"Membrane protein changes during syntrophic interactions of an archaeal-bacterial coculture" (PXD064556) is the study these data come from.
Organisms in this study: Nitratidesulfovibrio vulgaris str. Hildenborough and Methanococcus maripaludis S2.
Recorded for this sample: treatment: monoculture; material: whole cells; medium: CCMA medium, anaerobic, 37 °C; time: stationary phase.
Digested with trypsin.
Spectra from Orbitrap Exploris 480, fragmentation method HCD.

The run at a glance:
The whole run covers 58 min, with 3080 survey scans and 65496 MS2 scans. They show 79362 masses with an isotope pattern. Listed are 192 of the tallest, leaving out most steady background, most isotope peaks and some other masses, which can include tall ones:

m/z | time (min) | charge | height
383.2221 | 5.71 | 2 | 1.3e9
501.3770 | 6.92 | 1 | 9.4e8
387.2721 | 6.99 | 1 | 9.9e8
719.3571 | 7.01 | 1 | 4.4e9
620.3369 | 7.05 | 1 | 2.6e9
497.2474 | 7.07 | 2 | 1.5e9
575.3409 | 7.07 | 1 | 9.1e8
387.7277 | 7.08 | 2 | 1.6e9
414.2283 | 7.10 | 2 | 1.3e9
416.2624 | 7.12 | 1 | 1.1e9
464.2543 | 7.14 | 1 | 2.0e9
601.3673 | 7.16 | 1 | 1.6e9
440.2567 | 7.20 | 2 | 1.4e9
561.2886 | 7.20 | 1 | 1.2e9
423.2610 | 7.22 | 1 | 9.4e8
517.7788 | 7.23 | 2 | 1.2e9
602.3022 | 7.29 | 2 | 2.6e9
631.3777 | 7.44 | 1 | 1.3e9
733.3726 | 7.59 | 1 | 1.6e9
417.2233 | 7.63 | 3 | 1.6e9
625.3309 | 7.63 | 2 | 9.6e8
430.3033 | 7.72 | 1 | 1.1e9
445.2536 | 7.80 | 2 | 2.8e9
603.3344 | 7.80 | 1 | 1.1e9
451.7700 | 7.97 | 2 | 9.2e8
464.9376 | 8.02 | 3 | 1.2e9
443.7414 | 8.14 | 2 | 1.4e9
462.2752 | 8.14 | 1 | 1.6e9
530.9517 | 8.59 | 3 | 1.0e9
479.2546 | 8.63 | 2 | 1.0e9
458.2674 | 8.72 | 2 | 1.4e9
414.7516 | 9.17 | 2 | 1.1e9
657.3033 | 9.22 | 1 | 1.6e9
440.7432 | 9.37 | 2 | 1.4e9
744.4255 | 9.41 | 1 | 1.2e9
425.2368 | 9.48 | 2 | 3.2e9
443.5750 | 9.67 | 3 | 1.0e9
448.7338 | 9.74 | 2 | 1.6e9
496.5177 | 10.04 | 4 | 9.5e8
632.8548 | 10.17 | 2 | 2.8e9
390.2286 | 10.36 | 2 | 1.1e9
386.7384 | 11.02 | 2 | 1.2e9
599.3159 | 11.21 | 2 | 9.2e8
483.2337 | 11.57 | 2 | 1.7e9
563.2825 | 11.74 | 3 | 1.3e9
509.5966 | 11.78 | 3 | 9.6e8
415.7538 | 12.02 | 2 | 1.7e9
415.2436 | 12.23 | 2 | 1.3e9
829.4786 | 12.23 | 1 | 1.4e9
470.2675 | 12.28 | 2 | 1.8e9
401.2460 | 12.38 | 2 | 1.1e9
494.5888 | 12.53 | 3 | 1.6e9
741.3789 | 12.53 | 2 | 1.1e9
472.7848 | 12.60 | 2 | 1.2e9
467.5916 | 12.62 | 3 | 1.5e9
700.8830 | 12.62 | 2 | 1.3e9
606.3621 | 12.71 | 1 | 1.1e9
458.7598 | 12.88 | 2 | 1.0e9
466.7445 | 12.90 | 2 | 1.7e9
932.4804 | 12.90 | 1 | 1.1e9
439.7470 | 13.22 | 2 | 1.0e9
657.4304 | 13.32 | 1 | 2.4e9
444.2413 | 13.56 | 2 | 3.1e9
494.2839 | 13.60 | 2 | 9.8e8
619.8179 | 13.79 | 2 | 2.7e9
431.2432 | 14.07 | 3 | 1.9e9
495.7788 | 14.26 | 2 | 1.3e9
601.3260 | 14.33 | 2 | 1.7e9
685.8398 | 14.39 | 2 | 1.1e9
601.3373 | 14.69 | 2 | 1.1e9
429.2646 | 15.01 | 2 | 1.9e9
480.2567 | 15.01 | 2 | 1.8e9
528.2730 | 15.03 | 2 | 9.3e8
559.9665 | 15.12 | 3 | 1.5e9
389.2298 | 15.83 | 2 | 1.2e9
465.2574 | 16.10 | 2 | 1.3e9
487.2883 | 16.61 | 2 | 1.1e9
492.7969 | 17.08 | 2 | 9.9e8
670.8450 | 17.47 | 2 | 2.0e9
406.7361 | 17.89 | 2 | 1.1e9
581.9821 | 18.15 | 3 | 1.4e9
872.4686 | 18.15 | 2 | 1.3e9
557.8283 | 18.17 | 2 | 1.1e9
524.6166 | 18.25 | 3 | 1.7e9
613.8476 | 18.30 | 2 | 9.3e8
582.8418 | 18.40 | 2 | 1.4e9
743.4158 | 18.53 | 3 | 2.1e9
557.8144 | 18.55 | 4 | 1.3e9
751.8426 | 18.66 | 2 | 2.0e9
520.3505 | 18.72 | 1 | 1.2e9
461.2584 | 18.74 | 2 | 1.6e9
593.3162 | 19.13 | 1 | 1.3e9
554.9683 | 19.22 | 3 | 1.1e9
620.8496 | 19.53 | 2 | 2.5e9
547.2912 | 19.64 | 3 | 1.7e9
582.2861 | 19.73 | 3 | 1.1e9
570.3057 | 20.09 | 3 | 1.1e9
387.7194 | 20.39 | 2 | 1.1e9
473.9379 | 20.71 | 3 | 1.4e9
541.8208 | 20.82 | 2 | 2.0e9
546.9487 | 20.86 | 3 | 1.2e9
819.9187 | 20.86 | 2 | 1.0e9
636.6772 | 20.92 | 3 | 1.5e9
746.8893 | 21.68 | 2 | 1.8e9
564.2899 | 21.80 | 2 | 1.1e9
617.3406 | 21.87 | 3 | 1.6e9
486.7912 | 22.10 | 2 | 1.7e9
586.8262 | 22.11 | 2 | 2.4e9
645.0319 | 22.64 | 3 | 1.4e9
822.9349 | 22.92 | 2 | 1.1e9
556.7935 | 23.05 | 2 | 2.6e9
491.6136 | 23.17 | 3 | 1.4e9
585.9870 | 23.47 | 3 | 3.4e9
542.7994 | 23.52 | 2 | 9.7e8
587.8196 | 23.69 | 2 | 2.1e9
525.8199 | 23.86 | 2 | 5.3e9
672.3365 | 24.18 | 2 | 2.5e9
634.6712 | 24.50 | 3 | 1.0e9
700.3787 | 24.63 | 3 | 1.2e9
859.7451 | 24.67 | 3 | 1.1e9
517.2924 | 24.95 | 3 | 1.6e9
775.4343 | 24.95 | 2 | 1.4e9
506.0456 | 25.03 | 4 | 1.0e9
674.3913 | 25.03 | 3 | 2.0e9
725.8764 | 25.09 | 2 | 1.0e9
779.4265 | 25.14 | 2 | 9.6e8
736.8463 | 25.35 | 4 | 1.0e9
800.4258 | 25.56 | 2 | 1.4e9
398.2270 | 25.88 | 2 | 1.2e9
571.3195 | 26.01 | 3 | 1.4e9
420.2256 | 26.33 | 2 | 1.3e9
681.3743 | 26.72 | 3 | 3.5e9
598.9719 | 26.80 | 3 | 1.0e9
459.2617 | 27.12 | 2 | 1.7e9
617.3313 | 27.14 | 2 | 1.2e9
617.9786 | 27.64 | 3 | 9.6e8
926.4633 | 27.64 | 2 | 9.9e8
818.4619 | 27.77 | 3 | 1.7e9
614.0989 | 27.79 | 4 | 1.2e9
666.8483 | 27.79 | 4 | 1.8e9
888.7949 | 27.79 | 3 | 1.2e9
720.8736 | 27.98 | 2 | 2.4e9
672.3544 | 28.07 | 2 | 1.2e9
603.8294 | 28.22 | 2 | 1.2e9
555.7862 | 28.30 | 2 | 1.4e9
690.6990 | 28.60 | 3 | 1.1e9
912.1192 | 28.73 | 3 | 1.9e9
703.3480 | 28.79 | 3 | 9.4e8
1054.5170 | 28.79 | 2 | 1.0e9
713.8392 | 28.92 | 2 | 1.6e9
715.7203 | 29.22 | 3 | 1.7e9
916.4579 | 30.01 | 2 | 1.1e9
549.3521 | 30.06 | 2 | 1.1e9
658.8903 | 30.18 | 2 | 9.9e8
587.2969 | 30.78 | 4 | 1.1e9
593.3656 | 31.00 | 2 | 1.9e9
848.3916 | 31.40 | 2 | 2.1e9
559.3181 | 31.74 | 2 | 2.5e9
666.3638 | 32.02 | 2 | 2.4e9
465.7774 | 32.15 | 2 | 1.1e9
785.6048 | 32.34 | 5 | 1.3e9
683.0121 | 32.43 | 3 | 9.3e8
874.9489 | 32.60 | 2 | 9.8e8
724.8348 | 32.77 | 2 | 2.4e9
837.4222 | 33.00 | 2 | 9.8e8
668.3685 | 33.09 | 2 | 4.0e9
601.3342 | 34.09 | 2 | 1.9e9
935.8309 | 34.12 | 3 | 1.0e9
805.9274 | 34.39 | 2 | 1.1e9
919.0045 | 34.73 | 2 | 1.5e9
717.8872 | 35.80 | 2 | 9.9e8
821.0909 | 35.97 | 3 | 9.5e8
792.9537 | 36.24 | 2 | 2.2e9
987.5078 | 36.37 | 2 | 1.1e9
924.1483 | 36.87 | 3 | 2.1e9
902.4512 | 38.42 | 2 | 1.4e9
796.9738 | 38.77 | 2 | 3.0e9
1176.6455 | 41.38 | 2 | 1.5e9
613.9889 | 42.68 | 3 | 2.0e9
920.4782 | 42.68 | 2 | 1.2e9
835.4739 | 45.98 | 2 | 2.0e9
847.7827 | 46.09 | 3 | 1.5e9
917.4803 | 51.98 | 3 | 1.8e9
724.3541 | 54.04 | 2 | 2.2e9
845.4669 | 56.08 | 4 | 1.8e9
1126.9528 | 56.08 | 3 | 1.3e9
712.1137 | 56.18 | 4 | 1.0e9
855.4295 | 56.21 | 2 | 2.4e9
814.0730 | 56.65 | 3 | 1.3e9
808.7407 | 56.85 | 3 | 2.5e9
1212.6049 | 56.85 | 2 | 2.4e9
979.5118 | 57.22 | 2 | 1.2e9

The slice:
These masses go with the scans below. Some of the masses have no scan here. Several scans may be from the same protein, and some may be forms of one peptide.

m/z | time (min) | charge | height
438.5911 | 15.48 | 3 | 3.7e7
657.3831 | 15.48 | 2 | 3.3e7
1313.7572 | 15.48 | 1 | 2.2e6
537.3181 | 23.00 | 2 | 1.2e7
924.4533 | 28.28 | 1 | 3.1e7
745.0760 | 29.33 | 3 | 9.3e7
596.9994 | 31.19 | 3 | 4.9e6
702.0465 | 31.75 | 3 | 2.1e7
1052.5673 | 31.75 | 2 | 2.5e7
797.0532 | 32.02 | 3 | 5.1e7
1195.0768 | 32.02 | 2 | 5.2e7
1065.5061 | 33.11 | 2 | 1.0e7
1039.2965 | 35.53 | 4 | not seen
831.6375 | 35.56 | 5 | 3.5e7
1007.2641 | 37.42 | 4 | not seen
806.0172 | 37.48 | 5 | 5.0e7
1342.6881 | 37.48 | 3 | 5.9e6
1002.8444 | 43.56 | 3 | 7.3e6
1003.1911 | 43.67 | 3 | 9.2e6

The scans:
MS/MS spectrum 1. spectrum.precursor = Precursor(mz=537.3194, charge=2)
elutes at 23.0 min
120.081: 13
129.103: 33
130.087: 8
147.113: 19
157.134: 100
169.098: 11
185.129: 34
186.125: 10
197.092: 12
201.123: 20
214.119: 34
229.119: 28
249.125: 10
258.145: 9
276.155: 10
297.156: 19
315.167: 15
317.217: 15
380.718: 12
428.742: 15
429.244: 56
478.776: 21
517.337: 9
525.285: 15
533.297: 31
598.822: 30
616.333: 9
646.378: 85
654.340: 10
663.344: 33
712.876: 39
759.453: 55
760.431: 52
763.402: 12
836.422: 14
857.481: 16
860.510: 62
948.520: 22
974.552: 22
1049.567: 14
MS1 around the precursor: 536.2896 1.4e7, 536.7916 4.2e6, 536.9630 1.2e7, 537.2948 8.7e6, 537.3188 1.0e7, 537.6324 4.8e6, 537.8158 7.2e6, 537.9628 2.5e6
Assigned peaks: 147.11 = y1 +K, 317.22 = y3 +GI, 533.30 = y5 +TD, 646.38 = y6 +I, 860.51 = y8 +TI, 974.55 = y9 +N, 214.12 = b2 +VN, 315.17 = b3 +T, 129.10 = y1-H2O, 130.09 = y1-NH3, 258.15 = y5-H2O 2+, 478.78 = y9-H2O 2+, 197.09 = b2-NH3, 297.16 = b3-H2O, 186.13 = a2
Proposed sequence: VNTIITDGIK, probability 90%
Probable co-eluting peptide: AIVEFTGKMDLKEK (3+, m/z 536.96): 185.13 = b2, 276.16 = y2, 517.34 = y4, 763.40 = y6, 948.52 = y8, 1049.57 = y9

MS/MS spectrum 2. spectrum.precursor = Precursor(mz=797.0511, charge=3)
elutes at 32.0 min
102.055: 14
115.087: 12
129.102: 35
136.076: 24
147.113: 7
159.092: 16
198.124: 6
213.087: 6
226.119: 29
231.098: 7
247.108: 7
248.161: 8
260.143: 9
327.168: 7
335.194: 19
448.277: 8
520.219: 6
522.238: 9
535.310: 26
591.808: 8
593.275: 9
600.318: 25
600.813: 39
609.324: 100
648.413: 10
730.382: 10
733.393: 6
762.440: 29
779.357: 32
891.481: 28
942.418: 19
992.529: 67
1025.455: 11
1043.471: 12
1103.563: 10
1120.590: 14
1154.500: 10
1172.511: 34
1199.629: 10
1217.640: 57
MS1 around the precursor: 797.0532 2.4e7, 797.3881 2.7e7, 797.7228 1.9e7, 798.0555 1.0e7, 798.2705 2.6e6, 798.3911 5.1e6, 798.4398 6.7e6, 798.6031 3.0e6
Assigned peaks: 147.11 = y1 +K, 248.16 = y2 +T, 335.19 = y3 +S, 448.28 = y4 +L, 535.31 = y5 +S, 762.44 = y7 +NL, 891.48 = y8 +E, 992.53 = y9 +T, 1120.59 = y10 +Q, 1217.64 = y11 +P, 609.32 = y11 2+, 260.14 = b2 +MK, 522.24 = b4 +FD, 593.28 = b5 +A, 779.36 = b6 +W, 942.42 = b7 +Y, 1043.47 = b8 +T, 1172.51 = b9 +E, 129.10 = y1-H2O, 1103.56 = y10-NH3, 1199.63 = y11-H2O, 600.32 = y11-H2O 2+, 600.81 = y11-NH3 2+, 1025.46 = b8-H2O, 1154.50 = b9-H2O, 198.12 = internal-PQ-CO, 213.09 = internal-TE-H2O, 226.12 = internal-PQ, 231.10 = internal-TE, 327.17 = internal-PQT, 520.22 = internal-FDAW, 102.06 = immonium E, 136.08 = immonium Y
Proposed sequence: MKFDAWYTEPQTENLSLSTK, probability 99%

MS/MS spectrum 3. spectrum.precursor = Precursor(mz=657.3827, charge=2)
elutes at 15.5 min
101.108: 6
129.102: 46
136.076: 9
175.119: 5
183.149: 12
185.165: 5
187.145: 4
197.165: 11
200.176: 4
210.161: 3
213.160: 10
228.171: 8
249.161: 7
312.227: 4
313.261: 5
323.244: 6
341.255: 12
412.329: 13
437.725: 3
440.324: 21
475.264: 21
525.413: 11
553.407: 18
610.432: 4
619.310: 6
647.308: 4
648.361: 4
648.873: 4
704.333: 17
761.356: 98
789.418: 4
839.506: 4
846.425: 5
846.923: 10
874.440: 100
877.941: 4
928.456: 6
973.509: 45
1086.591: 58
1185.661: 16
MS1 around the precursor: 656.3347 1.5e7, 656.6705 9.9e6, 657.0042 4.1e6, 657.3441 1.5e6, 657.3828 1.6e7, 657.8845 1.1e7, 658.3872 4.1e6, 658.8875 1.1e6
Assigned peaks: 175.12 = y1 +R, 475.26 = y5, 647.31 = y7 +GD, 704.33 = y8 +G, 761.36 = y9 +G, 874.44 = y10 +I, 437.73 = y10 2+, 973.51 = y11 +V, 1086.59 = y12 +L, 1185.66 = y13 +V, 228.17 = b2 +KV, 341.26 = b3 +L, 440.32 = b4 +V, 553.41 = b5 +I, 610.43 = b6 +G, 839.51 = b9 +GGD, 210.16 = b2-H2O, 323.24 = b3-H2O, 101.11 = a1, 200.18 = a2, 313.26 = a3, 412.33 = a4, 525.41 = a5, 648.87 = precursor-NH3 2+, 185.17 = internal-VL-CO, 213.16 = internal-VL, 312.23 = internal-VLV
Proposed sequence: KVLVIGGGDGGSVR, probability 99%

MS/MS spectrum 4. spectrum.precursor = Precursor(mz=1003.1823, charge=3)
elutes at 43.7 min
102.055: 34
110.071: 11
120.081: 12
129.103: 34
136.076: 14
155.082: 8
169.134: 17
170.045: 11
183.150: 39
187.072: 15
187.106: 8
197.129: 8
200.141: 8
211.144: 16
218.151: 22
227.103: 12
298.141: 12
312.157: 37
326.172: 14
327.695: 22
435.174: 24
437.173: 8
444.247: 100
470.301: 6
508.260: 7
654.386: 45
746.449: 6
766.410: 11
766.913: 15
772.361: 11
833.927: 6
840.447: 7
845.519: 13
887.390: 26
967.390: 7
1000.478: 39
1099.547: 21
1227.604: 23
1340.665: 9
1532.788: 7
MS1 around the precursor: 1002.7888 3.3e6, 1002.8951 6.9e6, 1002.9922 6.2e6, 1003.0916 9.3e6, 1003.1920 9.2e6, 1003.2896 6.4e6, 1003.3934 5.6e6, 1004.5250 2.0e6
Assigned peaks: 508.26 = y4, 772.36 = y6 +TY, 887.39 = y7 +D, 1000.48 = y8 +L, 1099.55 = y9 +V, 1227.60 = y10 +Q, 1340.67 = y11 +I, 470.30 = b4, 746.45 = b6 +LY, 845.52 = b7 +V, 833.93 = b14 2+, 102.06 = immonium E, 120.08 = immonium F, 136.08 = immonium Y
Proposed sequence: LKDILYVGQSEYQEIQVLDTYEFGR picked at isotope +1, probability 45% / LKDIIYVGQSEYQEIQVLDTYEFGR picked at isotope +1, probability 45%
The sequence fits with Ile and with Leu.

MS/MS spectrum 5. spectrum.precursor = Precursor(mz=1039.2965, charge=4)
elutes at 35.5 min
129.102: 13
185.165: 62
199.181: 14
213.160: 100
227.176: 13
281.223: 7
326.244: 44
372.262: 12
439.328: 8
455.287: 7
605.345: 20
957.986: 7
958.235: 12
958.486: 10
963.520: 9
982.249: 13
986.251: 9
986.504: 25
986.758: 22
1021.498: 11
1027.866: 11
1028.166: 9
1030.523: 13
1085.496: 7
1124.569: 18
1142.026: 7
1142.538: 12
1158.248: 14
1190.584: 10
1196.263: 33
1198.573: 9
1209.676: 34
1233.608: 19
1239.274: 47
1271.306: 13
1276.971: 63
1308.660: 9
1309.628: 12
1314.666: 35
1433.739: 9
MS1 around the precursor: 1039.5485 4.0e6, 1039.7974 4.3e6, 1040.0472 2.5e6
Assigned peaks: 372.26 = y3 +PKK, 1209.68 = y11, 605.35 = y11 2+, 963.52 = y17 2+, 1124.57 = y28 3+, 1158.25 = y29 3+ +T, 1196.26 = y30 3+ +N, 1239.27 = y31 3+ +E, 1276.97 = y32 3+ +L, 957.99 = y32 4+, 1314.67 = y33 3+ +I, 986.25 = y33 4+, 213.16 = b2 +VL, 326.24 = b3 +I, 439.33 = b4 +L, 129.10 = y1-H2O, 185.17 = a2, 199.18 = internal-LI-CO, 227.18 = internal-LI, 958.24 = y32 4+ M+1, 958.49 = y32 4+ M+2, 986.50 = y33 4+ M+1, 986.76 = y33 4+ M+2
Proposed sequence: VLILENTYQTTERDEFIYHELISHPALFTHGNPKK, probability 90%

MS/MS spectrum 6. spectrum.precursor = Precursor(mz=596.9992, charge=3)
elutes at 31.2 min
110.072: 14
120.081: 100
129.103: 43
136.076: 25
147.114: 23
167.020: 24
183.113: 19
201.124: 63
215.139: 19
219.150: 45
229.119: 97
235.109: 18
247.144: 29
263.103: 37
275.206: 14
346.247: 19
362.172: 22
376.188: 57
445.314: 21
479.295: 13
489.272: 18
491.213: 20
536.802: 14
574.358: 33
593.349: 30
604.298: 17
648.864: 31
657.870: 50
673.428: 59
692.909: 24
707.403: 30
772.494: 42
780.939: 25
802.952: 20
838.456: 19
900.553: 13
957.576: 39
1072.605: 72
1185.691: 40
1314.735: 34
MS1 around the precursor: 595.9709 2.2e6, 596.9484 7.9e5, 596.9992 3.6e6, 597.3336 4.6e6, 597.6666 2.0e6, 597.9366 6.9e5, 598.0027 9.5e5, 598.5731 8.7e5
Assigned peaks: 147.11 = y1 +K, 275.21 = y2 +K, 346.25 = y3 +A, 445.31 = y4 +V, 574.36 = y5 +E, 673.43 = y6 +V, 772.49 = y7 +V, 900.55 = y8 +Q, 957.58 = y9 +G, 479.30 = y9 2+, 1072.61 = y10 +D, 536.80 = y10 2+, 1185.69 = y11 +L, 593.35 = y11 2+, 1314.74 = y12 +E, 657.87 = y12 2+, 707.40 = y13 2+ +V, 780.94 = y14 2+ +F, 838.46 = y15 2+ +D, 229.12 = b2 +ID, 376.19 = b3 +F, 604.30 = b5 +VE, 129.10 = y1-H2O, 648.86 = y12-H2O 2+, 201.12 = a2, 219.15 = internal-FV-CO, 235.11 = internal-DF-CO, 247.14 = internal-FV, 263.10 = internal-DF, 362.17 = internal-DFV, 489.27 = internal-FVEL, 491.21 = internal-DFVE, 120.08 = immonium F
Proposed sequence: IDFVELDGQVVEVAKK, probability 99%

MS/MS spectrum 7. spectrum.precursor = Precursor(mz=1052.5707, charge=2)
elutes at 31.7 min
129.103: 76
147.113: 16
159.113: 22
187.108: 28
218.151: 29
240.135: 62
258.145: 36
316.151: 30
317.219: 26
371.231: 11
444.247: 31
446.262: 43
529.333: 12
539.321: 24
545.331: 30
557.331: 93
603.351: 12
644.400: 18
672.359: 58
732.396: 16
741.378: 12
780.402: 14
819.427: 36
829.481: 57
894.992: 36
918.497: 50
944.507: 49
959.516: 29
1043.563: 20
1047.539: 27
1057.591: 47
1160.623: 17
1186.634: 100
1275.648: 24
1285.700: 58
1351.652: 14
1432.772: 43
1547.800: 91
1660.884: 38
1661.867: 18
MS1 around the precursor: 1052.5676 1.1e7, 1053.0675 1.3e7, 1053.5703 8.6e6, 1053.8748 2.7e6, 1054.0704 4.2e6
Assigned peaks: 147.11 = y1 +K, 218.15 = y2 +A, 317.22 = y3 +V, 446.26 = y4 +E, 545.33 = y5 +V, 644.40 = y6 +V, 829.48 = y8 +GQ, 944.51 = y9 +D, 1057.59 = y10 +L, 1186.63 = y11 +E, 1285.70 = y12 +V, 1432.77 = y13 +F, 1547.80 = y14 +D, 1660.88 = y15 +I, 894.99 = y16 2+ +K, 959.52 = y17 2+ +E, 187.11 = b2 +SV, 316.15 = b3 +E, 444.25 = b4 +K, 557.33 = b5 +I, 672.36 = b6 +D, 819.43 = b7 +F, 918.50 = b8 +V, 1047.54 = b9 +E, 1160.62 = b10 +L, 1275.65 = b11 +D, 780.40 = b14 2+ +GQV, 129.10 = y1-H2O, 539.32 = b5-H2O, 159.11 = a2, 529.33 = a5, 1043.56 = precursor-H2O 2+, 240.14 = internal-EK-H2O, 258.15 = internal-EK, 371.23 = internal-EKI
Proposed sequence: SVEKIDFVELDGQVVEVAK, probability 99%

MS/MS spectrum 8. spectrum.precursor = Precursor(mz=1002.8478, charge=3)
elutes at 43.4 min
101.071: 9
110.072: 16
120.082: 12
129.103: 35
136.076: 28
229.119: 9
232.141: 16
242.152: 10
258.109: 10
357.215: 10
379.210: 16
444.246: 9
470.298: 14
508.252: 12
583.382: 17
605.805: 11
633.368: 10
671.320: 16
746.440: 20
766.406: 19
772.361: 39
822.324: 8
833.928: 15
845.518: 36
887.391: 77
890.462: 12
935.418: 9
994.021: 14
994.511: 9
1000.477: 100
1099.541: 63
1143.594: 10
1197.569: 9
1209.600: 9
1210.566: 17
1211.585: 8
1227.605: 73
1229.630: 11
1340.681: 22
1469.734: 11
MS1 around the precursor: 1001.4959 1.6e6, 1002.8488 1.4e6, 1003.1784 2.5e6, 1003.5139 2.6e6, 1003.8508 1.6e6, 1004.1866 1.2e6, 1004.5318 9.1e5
Assigned peaks: 232.14 = y2 +GR, 379.21 = y3 +F, 508.25 = y4 +E, 671.32 = y5 +Y, 772.36 = y6 +T, 887.39 = y7 +D, 1000.48 = y8 +L, 1099.54 = y9 +V, 1227.61 = y10 +Q, 1340.68 = y11 +I, 1469.73 = y12 +E, 357.22 = b3 +LKD, 470.30 = b4 +I, 583.38 = b5 +L, 746.44 = b6 +Y, 845.52 = b7 +V, 833.93 = b14 2+, 890.46 = b15 2+ +I, 1209.60 = y10-H2O, 1210.57 = y10-NH3, 1229.63 = b11-NH3, 229.12 = internal-DI, 242.15 = internal-IQ, 258.11 = internal-QE, 101.07 = immonium Q, 120.08 = immonium F, 136.08 = immonium Y
Proposed sequence: LKDILYVGQSEYQEIQVLDTYEFGR, probability 50% / LKDIIYVGQSEYQEIQVLDTYEFGR, probability 50%
The sequence fits with Ile and with Leu.

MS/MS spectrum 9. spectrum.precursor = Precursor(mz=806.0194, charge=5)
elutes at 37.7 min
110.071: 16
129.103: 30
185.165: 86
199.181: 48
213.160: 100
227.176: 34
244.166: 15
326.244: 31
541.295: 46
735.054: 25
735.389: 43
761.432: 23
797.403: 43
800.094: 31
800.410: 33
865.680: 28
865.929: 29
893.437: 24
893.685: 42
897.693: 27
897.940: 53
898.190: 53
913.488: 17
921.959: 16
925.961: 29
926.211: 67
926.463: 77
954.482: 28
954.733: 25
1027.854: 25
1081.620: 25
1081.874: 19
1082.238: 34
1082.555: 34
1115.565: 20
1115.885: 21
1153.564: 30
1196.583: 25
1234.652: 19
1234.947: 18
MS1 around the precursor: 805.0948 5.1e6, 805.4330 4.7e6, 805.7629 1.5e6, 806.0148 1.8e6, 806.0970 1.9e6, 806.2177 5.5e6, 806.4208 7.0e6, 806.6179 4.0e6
Against scan 5, this peptide measures about 128.10 Da lighter. The peaks in common include scan 5's b2 and b3. Moved by the same mass, divided by the ion's charge: that scan's y3 to 244.17 (y2 here), y11 2+ to 541.30 (y10 2+ here), y28 3+ to 1081.87 (y27 3+ here), y29 3+ to 1115.57 (y28 3+ here), y30 3+ to 1153.56 (y29 3+ here).
Assigned peaks: 244.17 = y2 +PK, 800.41 = y7, 913.49 = y8 +L, 541.30 = y10 2+ +PA, 1081.87 = y27 3+, 1115.57 = y28 3+ +T, 1153.56 = y29 3+ +N, 1196.58 = y30 3+ +E, 213.16 = b2 +VL, 326.24 = b3 +I, 129.10 = y1-H2O, 185.17 = a2, 110.07 = immonium H
Proposed sequence: VLILENTYQTTERDEFIYHELISHPALFTHGNPK, probability 90%

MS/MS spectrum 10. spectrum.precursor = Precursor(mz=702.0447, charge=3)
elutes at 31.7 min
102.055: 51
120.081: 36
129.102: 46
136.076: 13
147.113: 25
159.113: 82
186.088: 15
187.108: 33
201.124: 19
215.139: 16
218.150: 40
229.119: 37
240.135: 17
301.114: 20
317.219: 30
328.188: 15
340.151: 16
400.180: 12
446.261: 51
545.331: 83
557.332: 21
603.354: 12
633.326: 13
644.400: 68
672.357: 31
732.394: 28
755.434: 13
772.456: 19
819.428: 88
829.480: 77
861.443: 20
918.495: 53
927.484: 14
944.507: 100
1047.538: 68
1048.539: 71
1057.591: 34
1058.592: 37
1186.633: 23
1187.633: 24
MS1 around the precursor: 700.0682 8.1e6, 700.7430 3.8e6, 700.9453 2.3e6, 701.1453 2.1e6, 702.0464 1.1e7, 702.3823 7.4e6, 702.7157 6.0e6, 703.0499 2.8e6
The same neutral mass as scan 7, at another charge and at about the same time. Shared peaks include that scan's y3, y4, y5, y6, y8, y9, y10 and y11.
Assigned peaks: 147.11 = y1 +K, 218.15 = y2 +A, 317.22 = y3 +V, 159.11 = y3 2+, 446.26 = y4 +E, 545.33 = y5 +V, 644.40 = y6 +V, 772.46 = y7 +Q, 829.48 = y8 +G, 944.51 = y9 +D, 1057.59 = y10 +L, 1186.63 = y11 +E, 187.11 = b2 +SV, 557.33 = b5 +EKI, 672.36 = b6 +D, 819.43 = b7 +F, 918.50 = b8 +V, 1047.54 = b9 +E, 129.10 = y1-H2O, 201.12 = y2-NH3, 755.43 = y7-NH3, 927.48 = y9-NH3, 186.09 = internal-GQ, 229.12 = internal-VE, 301.11 = internal-DGQ, 328.19 = internal-VVE, 400.18 = internal-DGQV, 102.06 = immonium E, 120.08 = immonium F, 1048.54 = b9 M+1, 1058.59 = y10 M+1, 1187.63 = y11 M+1
Proposed sequence: SVEKIDFVELDGQVVEVAK, probability 99%

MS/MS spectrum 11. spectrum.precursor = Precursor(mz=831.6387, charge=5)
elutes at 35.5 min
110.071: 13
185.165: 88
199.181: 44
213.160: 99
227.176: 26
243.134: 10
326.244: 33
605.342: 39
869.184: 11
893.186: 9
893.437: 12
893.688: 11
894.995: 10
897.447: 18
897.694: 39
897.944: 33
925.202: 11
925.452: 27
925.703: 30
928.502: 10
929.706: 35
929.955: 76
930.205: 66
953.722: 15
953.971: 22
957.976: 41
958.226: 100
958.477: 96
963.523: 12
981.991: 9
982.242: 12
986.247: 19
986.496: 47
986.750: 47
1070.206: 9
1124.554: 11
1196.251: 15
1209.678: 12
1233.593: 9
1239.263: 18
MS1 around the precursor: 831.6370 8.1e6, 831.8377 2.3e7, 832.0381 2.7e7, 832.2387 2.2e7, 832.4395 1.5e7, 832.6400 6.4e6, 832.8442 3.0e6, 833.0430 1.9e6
The same neutral mass as scan 5, at another charge and at about the same time. Shared peaks include that scan's b2, b3, y11, y11 2+ and y17 2+.
Assigned peaks: 928.50 = y8, 1209.68 = y11 +PAL, 605.34 = y11 2+, 895.00 = y16 2+, 963.52 = y17 2+ +H, 1070.21 = y27 3+, 213.16 = b2 +VL, 326.24 = b3 +I, 185.17 = a2, 110.07 = immonium H
Proposed sequence: VLILENTYQTTERDEFIYHELISHPALFTHGNPKK, probability 90%

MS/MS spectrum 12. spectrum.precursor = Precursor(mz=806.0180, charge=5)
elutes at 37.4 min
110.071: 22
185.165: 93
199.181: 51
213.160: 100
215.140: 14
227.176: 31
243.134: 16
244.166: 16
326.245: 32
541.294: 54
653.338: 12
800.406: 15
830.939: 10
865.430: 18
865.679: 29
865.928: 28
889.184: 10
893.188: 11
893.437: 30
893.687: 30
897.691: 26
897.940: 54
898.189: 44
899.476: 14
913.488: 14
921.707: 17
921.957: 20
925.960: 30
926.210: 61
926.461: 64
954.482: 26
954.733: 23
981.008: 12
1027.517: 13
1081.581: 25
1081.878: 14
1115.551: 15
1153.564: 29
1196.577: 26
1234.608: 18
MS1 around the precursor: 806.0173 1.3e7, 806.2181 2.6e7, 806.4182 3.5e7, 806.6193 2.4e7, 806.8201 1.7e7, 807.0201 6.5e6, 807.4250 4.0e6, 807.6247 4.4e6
The same precursor as scan 9 and at about the same time. Shared peaks include that scan's y2, y7, y8, y10 2+, y27 3+, y28 3+, y29 3+ and y30 3+.
Assigned peaks: 244.17 = y2 +PK, 653.34 = y6, 800.41 = y7 +F, 913.49 = y8 +L, 1081.58 = y10 +PA, 541.29 = y10 2+, 830.94 = y15 2+, 899.48 = y16 2+ +H, 981.01 = y17 2+ +Y, 1027.52 = y26 3+, 1081.88 = y27 3+ +Y, 1115.55 = y28 3+ +T, 1153.56 = y29 3+ +N, 1196.58 = y30 3+ +E, 213.16 = b2 +VL, 326.25 = b3 +I, 185.17 = a2, 199.18 = internal-LI-CO, 215.14 = internal-LE-CO, 227.18 = internal-LI, 243.13 = internal-LE, 110.07 = immonium H
Proposed sequence: VLILENTYQTTERDEFIYHELISHPALFTHGNPK, probability 90%

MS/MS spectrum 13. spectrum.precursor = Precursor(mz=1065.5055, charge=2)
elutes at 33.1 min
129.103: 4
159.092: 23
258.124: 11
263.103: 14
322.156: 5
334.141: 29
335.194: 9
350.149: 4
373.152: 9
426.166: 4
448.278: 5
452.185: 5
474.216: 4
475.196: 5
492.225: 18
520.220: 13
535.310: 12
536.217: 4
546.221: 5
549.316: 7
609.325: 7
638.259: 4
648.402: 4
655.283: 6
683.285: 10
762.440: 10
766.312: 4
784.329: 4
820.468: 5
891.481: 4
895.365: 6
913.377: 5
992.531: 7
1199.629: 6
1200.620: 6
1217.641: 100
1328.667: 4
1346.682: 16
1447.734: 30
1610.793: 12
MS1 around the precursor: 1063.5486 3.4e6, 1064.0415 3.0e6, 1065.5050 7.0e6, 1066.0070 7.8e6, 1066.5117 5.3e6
Relative to scan 2, this peptide measures about 259.14 Da lighter. The peaks in common include that scan's y3, y4, y5, y7, y8, y9, y11 and y11 2+. Moved by the same mass: scan 2's b4 to 263.10 (b2 here), b5 to 334.14 (b3 here), b6 to 520.22 (b4 here), b7 to 683.29 (b5 here), b8 to 784.33 (b6 here).
Assigned peaks: 335.19 = y3 +STK, 448.28 = y4 +L, 535.31 = y5 +S, 762.44 = y7 +NL, 891.48 = y8 +E, 992.53 = y9 +T, 1217.64 = y11 +PQ, 609.33 = y11 2+, 1346.68 = y12 +E, 1447.73 = y13 +T, 1610.79 = y14 +Y, 263.10 = b2 +FD, 334.14 = b3 +A, 520.22 = b4 +W, 683.29 = b5 +Y, 784.33 = b6 +T, 913.38 = b7 +E, 129.10 = y1-H2O, 1199.63 = y11-H2O, 1200.62 = y11-NH3, 1328.67 = y12-H2O, 895.37 = b7-H2O, 492.23 = a4, 258.12 = internal-AW, 322.16 = internal-WY-CO, 350.15 = internal-WY, 373.15 = internal-DAW, 536.22 = internal-DAWY, 159.09 = immonium W
Proposed sequence: FDAWYTEPQTENLSLSTK, probability 99%

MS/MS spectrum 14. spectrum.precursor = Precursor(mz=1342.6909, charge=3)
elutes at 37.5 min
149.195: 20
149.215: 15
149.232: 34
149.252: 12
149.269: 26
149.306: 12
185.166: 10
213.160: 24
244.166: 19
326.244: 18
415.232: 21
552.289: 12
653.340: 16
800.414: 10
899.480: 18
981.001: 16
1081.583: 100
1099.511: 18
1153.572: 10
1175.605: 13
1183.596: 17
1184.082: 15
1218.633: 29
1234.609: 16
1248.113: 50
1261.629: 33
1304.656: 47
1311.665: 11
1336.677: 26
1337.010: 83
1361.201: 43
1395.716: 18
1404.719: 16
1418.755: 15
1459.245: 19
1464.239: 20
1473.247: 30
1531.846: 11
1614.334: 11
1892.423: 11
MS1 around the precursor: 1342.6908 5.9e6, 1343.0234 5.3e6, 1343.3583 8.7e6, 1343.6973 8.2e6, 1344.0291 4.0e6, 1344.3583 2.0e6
Same neutral mass as scan 12, in a different charge state and at about the same time. Recurring here: scan 12's b2, b3, y2, y6, y7, y10, y16 2+ and y17 2+.
Assigned peaks: 244.17 = y2 +PK, 415.23 = y4 +GN, 552.29 = y5 +H, 653.34 = y6 +T, 800.41 = y7 +F, 1081.58 = y10 +PAL, 1218.63 = y11 +H, 1418.76 = y13 +IS, 1531.85 = y14 +L, 899.48 = y16 2+ +HE, 981.00 = y17 2+ +Y, 1175.61 = y20 2+ +EFI, 213.16 = b2 +VL, 326.24 = b3 +I, 1183.60 = b19 2+, 1248.11 = b20 2+ +E, 1304.66 = b21 2+ +L, 1361.20 = b22 2+ +I, 1404.72 = b23 2+ +S, 1473.25 = b24 2+ +H, 1395.72 = b23-H2O 2+, 1464.24 = b24-H2O 2+, 185.17 = a2, 1336.68 = precursor-H2O 3+, 1337.01 = precursor-NH3 3+
Proposed sequence: VLILENTYQTTERDEFIYHELISHPALFTHGNPK, probability 90%

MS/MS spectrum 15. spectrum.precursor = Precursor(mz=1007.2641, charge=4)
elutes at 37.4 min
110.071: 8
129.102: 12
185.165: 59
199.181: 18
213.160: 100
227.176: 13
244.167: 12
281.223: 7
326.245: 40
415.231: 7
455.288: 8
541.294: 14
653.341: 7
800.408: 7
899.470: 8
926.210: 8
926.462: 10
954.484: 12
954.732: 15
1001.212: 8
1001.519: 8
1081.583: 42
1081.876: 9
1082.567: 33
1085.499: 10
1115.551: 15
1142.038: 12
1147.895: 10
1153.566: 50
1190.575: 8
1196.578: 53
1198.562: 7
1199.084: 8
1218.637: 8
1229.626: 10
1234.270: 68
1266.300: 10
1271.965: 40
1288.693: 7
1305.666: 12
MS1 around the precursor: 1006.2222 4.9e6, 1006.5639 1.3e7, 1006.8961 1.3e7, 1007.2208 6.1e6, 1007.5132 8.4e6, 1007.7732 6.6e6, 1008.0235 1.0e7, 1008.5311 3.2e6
The same neutral mass as scan 14, in a different charge state and at about the same time. Shared peaks include that scan's b3, y2, y4, y6, y7, y10, y11 and y16 2+.
Assigned peaks: 244.17 = y2 +PK, 415.23 = y4 +GN, 653.34 = y6 +TH, 800.41 = y7 +F, 1081.58 = y10 +PAL, 541.29 = y10 2+, 1218.64 = y11 +H, 1305.67 = y12 +S, 899.47 = y16 2+, 1081.88 = y27 3+, 1115.55 = y28 3+ +T, 1153.57 = y29 3+ +N, 1196.58 = y30 3+ +E, 1234.27 = y31 3+ +L, 1271.97 = y32 3+ +I, 213.16 = b2 +VL, 326.25 = b3 +I, 129.10 = y1-H2O, 185.17 = a2, 199.18 = internal-LI-CO, 227.18 = internal-LI, 110.07 = immonium H
Proposed sequence: VLILENTYQTTERDEFIYHELISHPALFTHGNPK, probability 90%

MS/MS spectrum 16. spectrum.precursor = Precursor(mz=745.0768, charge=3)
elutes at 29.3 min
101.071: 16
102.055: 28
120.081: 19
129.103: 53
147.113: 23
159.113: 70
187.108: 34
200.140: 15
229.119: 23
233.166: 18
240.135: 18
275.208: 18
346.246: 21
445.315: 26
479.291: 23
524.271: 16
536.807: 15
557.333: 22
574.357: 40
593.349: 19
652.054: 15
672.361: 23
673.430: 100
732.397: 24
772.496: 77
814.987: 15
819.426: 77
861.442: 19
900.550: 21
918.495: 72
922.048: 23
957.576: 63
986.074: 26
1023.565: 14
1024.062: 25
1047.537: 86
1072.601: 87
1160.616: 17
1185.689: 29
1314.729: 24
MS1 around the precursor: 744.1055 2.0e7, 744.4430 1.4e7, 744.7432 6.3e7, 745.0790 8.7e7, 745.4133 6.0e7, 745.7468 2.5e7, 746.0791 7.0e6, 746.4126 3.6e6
Assigned peaks: 147.11 = y1 +K, 275.21 = y2 +K, 346.25 = y3 +A, 445.32 = y4 +V, 574.36 = y5 +E, 673.43 = y6 +V, 772.50 = y7 +V, 900.55 = y8 +Q, 957.58 = y9 +G, 479.29 = y9 2+, 1072.60 = y10 +D, 536.81 = y10 2+, 1185.69 = y11 +L, 593.35 = y11 2+, 1314.73 = y12 +E, 1023.57 = y18 2+, 187.11 = b2 +SV, 557.33 = b5 +EKI, 672.36 = b6 +D, 819.43 = b7 +F, 918.50 = b8 +V, 1047.54 = b9 +E, 524.27 = b9 2+, 1160.62 = b10 +L, 129.10 = y1-H2O, 159.11 = a2, 200.14 = internal-AK, 229.12 = internal-VE, 101.07 = immonium Q, 102.06 = immonium E, 120.08 = immonium F, 1024.06 = y18 2+ M+1
Proposed sequence: SVEKIDFVELDGQVVEVAKK picked at isotope +1, probability 99%

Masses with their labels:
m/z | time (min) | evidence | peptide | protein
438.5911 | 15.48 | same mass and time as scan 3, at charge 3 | KVLVIGGGDGGSVR | speE
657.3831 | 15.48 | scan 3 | KVLVIGGGDGGSVR | speE
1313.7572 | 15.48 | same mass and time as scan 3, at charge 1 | KVLVIGGGDGGSVR | speE
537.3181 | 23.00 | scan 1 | VNTIITDGIK | speE
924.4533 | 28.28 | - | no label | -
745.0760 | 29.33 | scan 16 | SVEKIDFVELDGQVVEVAKK picked at isotope +1 | speE
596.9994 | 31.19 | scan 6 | IDFVELDGQVVEVAKK | speE
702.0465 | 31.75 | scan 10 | SVEKIDFVELDGQVVEVAK | speE
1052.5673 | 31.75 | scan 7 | SVEKIDFVELDGQVVEVAK | speE
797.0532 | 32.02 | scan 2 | MKFDAWYTEPQTENLSLSTK | speE
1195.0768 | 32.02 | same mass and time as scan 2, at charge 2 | MKFDAWYTEPQTENLSLSTK | speE
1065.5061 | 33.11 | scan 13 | FDAWYTEPQTENLSLSTK | speE
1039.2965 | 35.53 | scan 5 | VLILENTYQTTERDEFIYHELISHPALFTHGNPKK | speE
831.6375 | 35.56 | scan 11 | VLILENTYQTTERDEFIYHELISHPALFTHGNPKK | speE
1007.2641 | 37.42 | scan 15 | VLILENTYQTTERDEFIYHELISHPALFTHGNPK | speE
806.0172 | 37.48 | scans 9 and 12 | VLILENTYQTTERDEFIYHELISHPALFTHGNPK | speE
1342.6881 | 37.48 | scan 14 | VLILENTYQTTERDEFIYHELISHPALFTHGNPK | speE
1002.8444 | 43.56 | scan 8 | LKDILYVGQSEYQEIQVLDTYEFGR (I or L uncertain) | speE
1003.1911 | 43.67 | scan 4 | LKDILYVGQSEYQEIQVLDTYEFGR picked at isotope +1 (I or L uncertain) | speE

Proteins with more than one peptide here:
- Scans 1, 2, 3, 4, 5, 6, 7, 8, 9, 10, 11, 12, 13, 14, 15 and 16: 10 peptides of Polyamine aminopropyltransferase (speE, Q6LWX0). These scans cover residues 1-93, 100-119 and 133-142 of its 280 residues.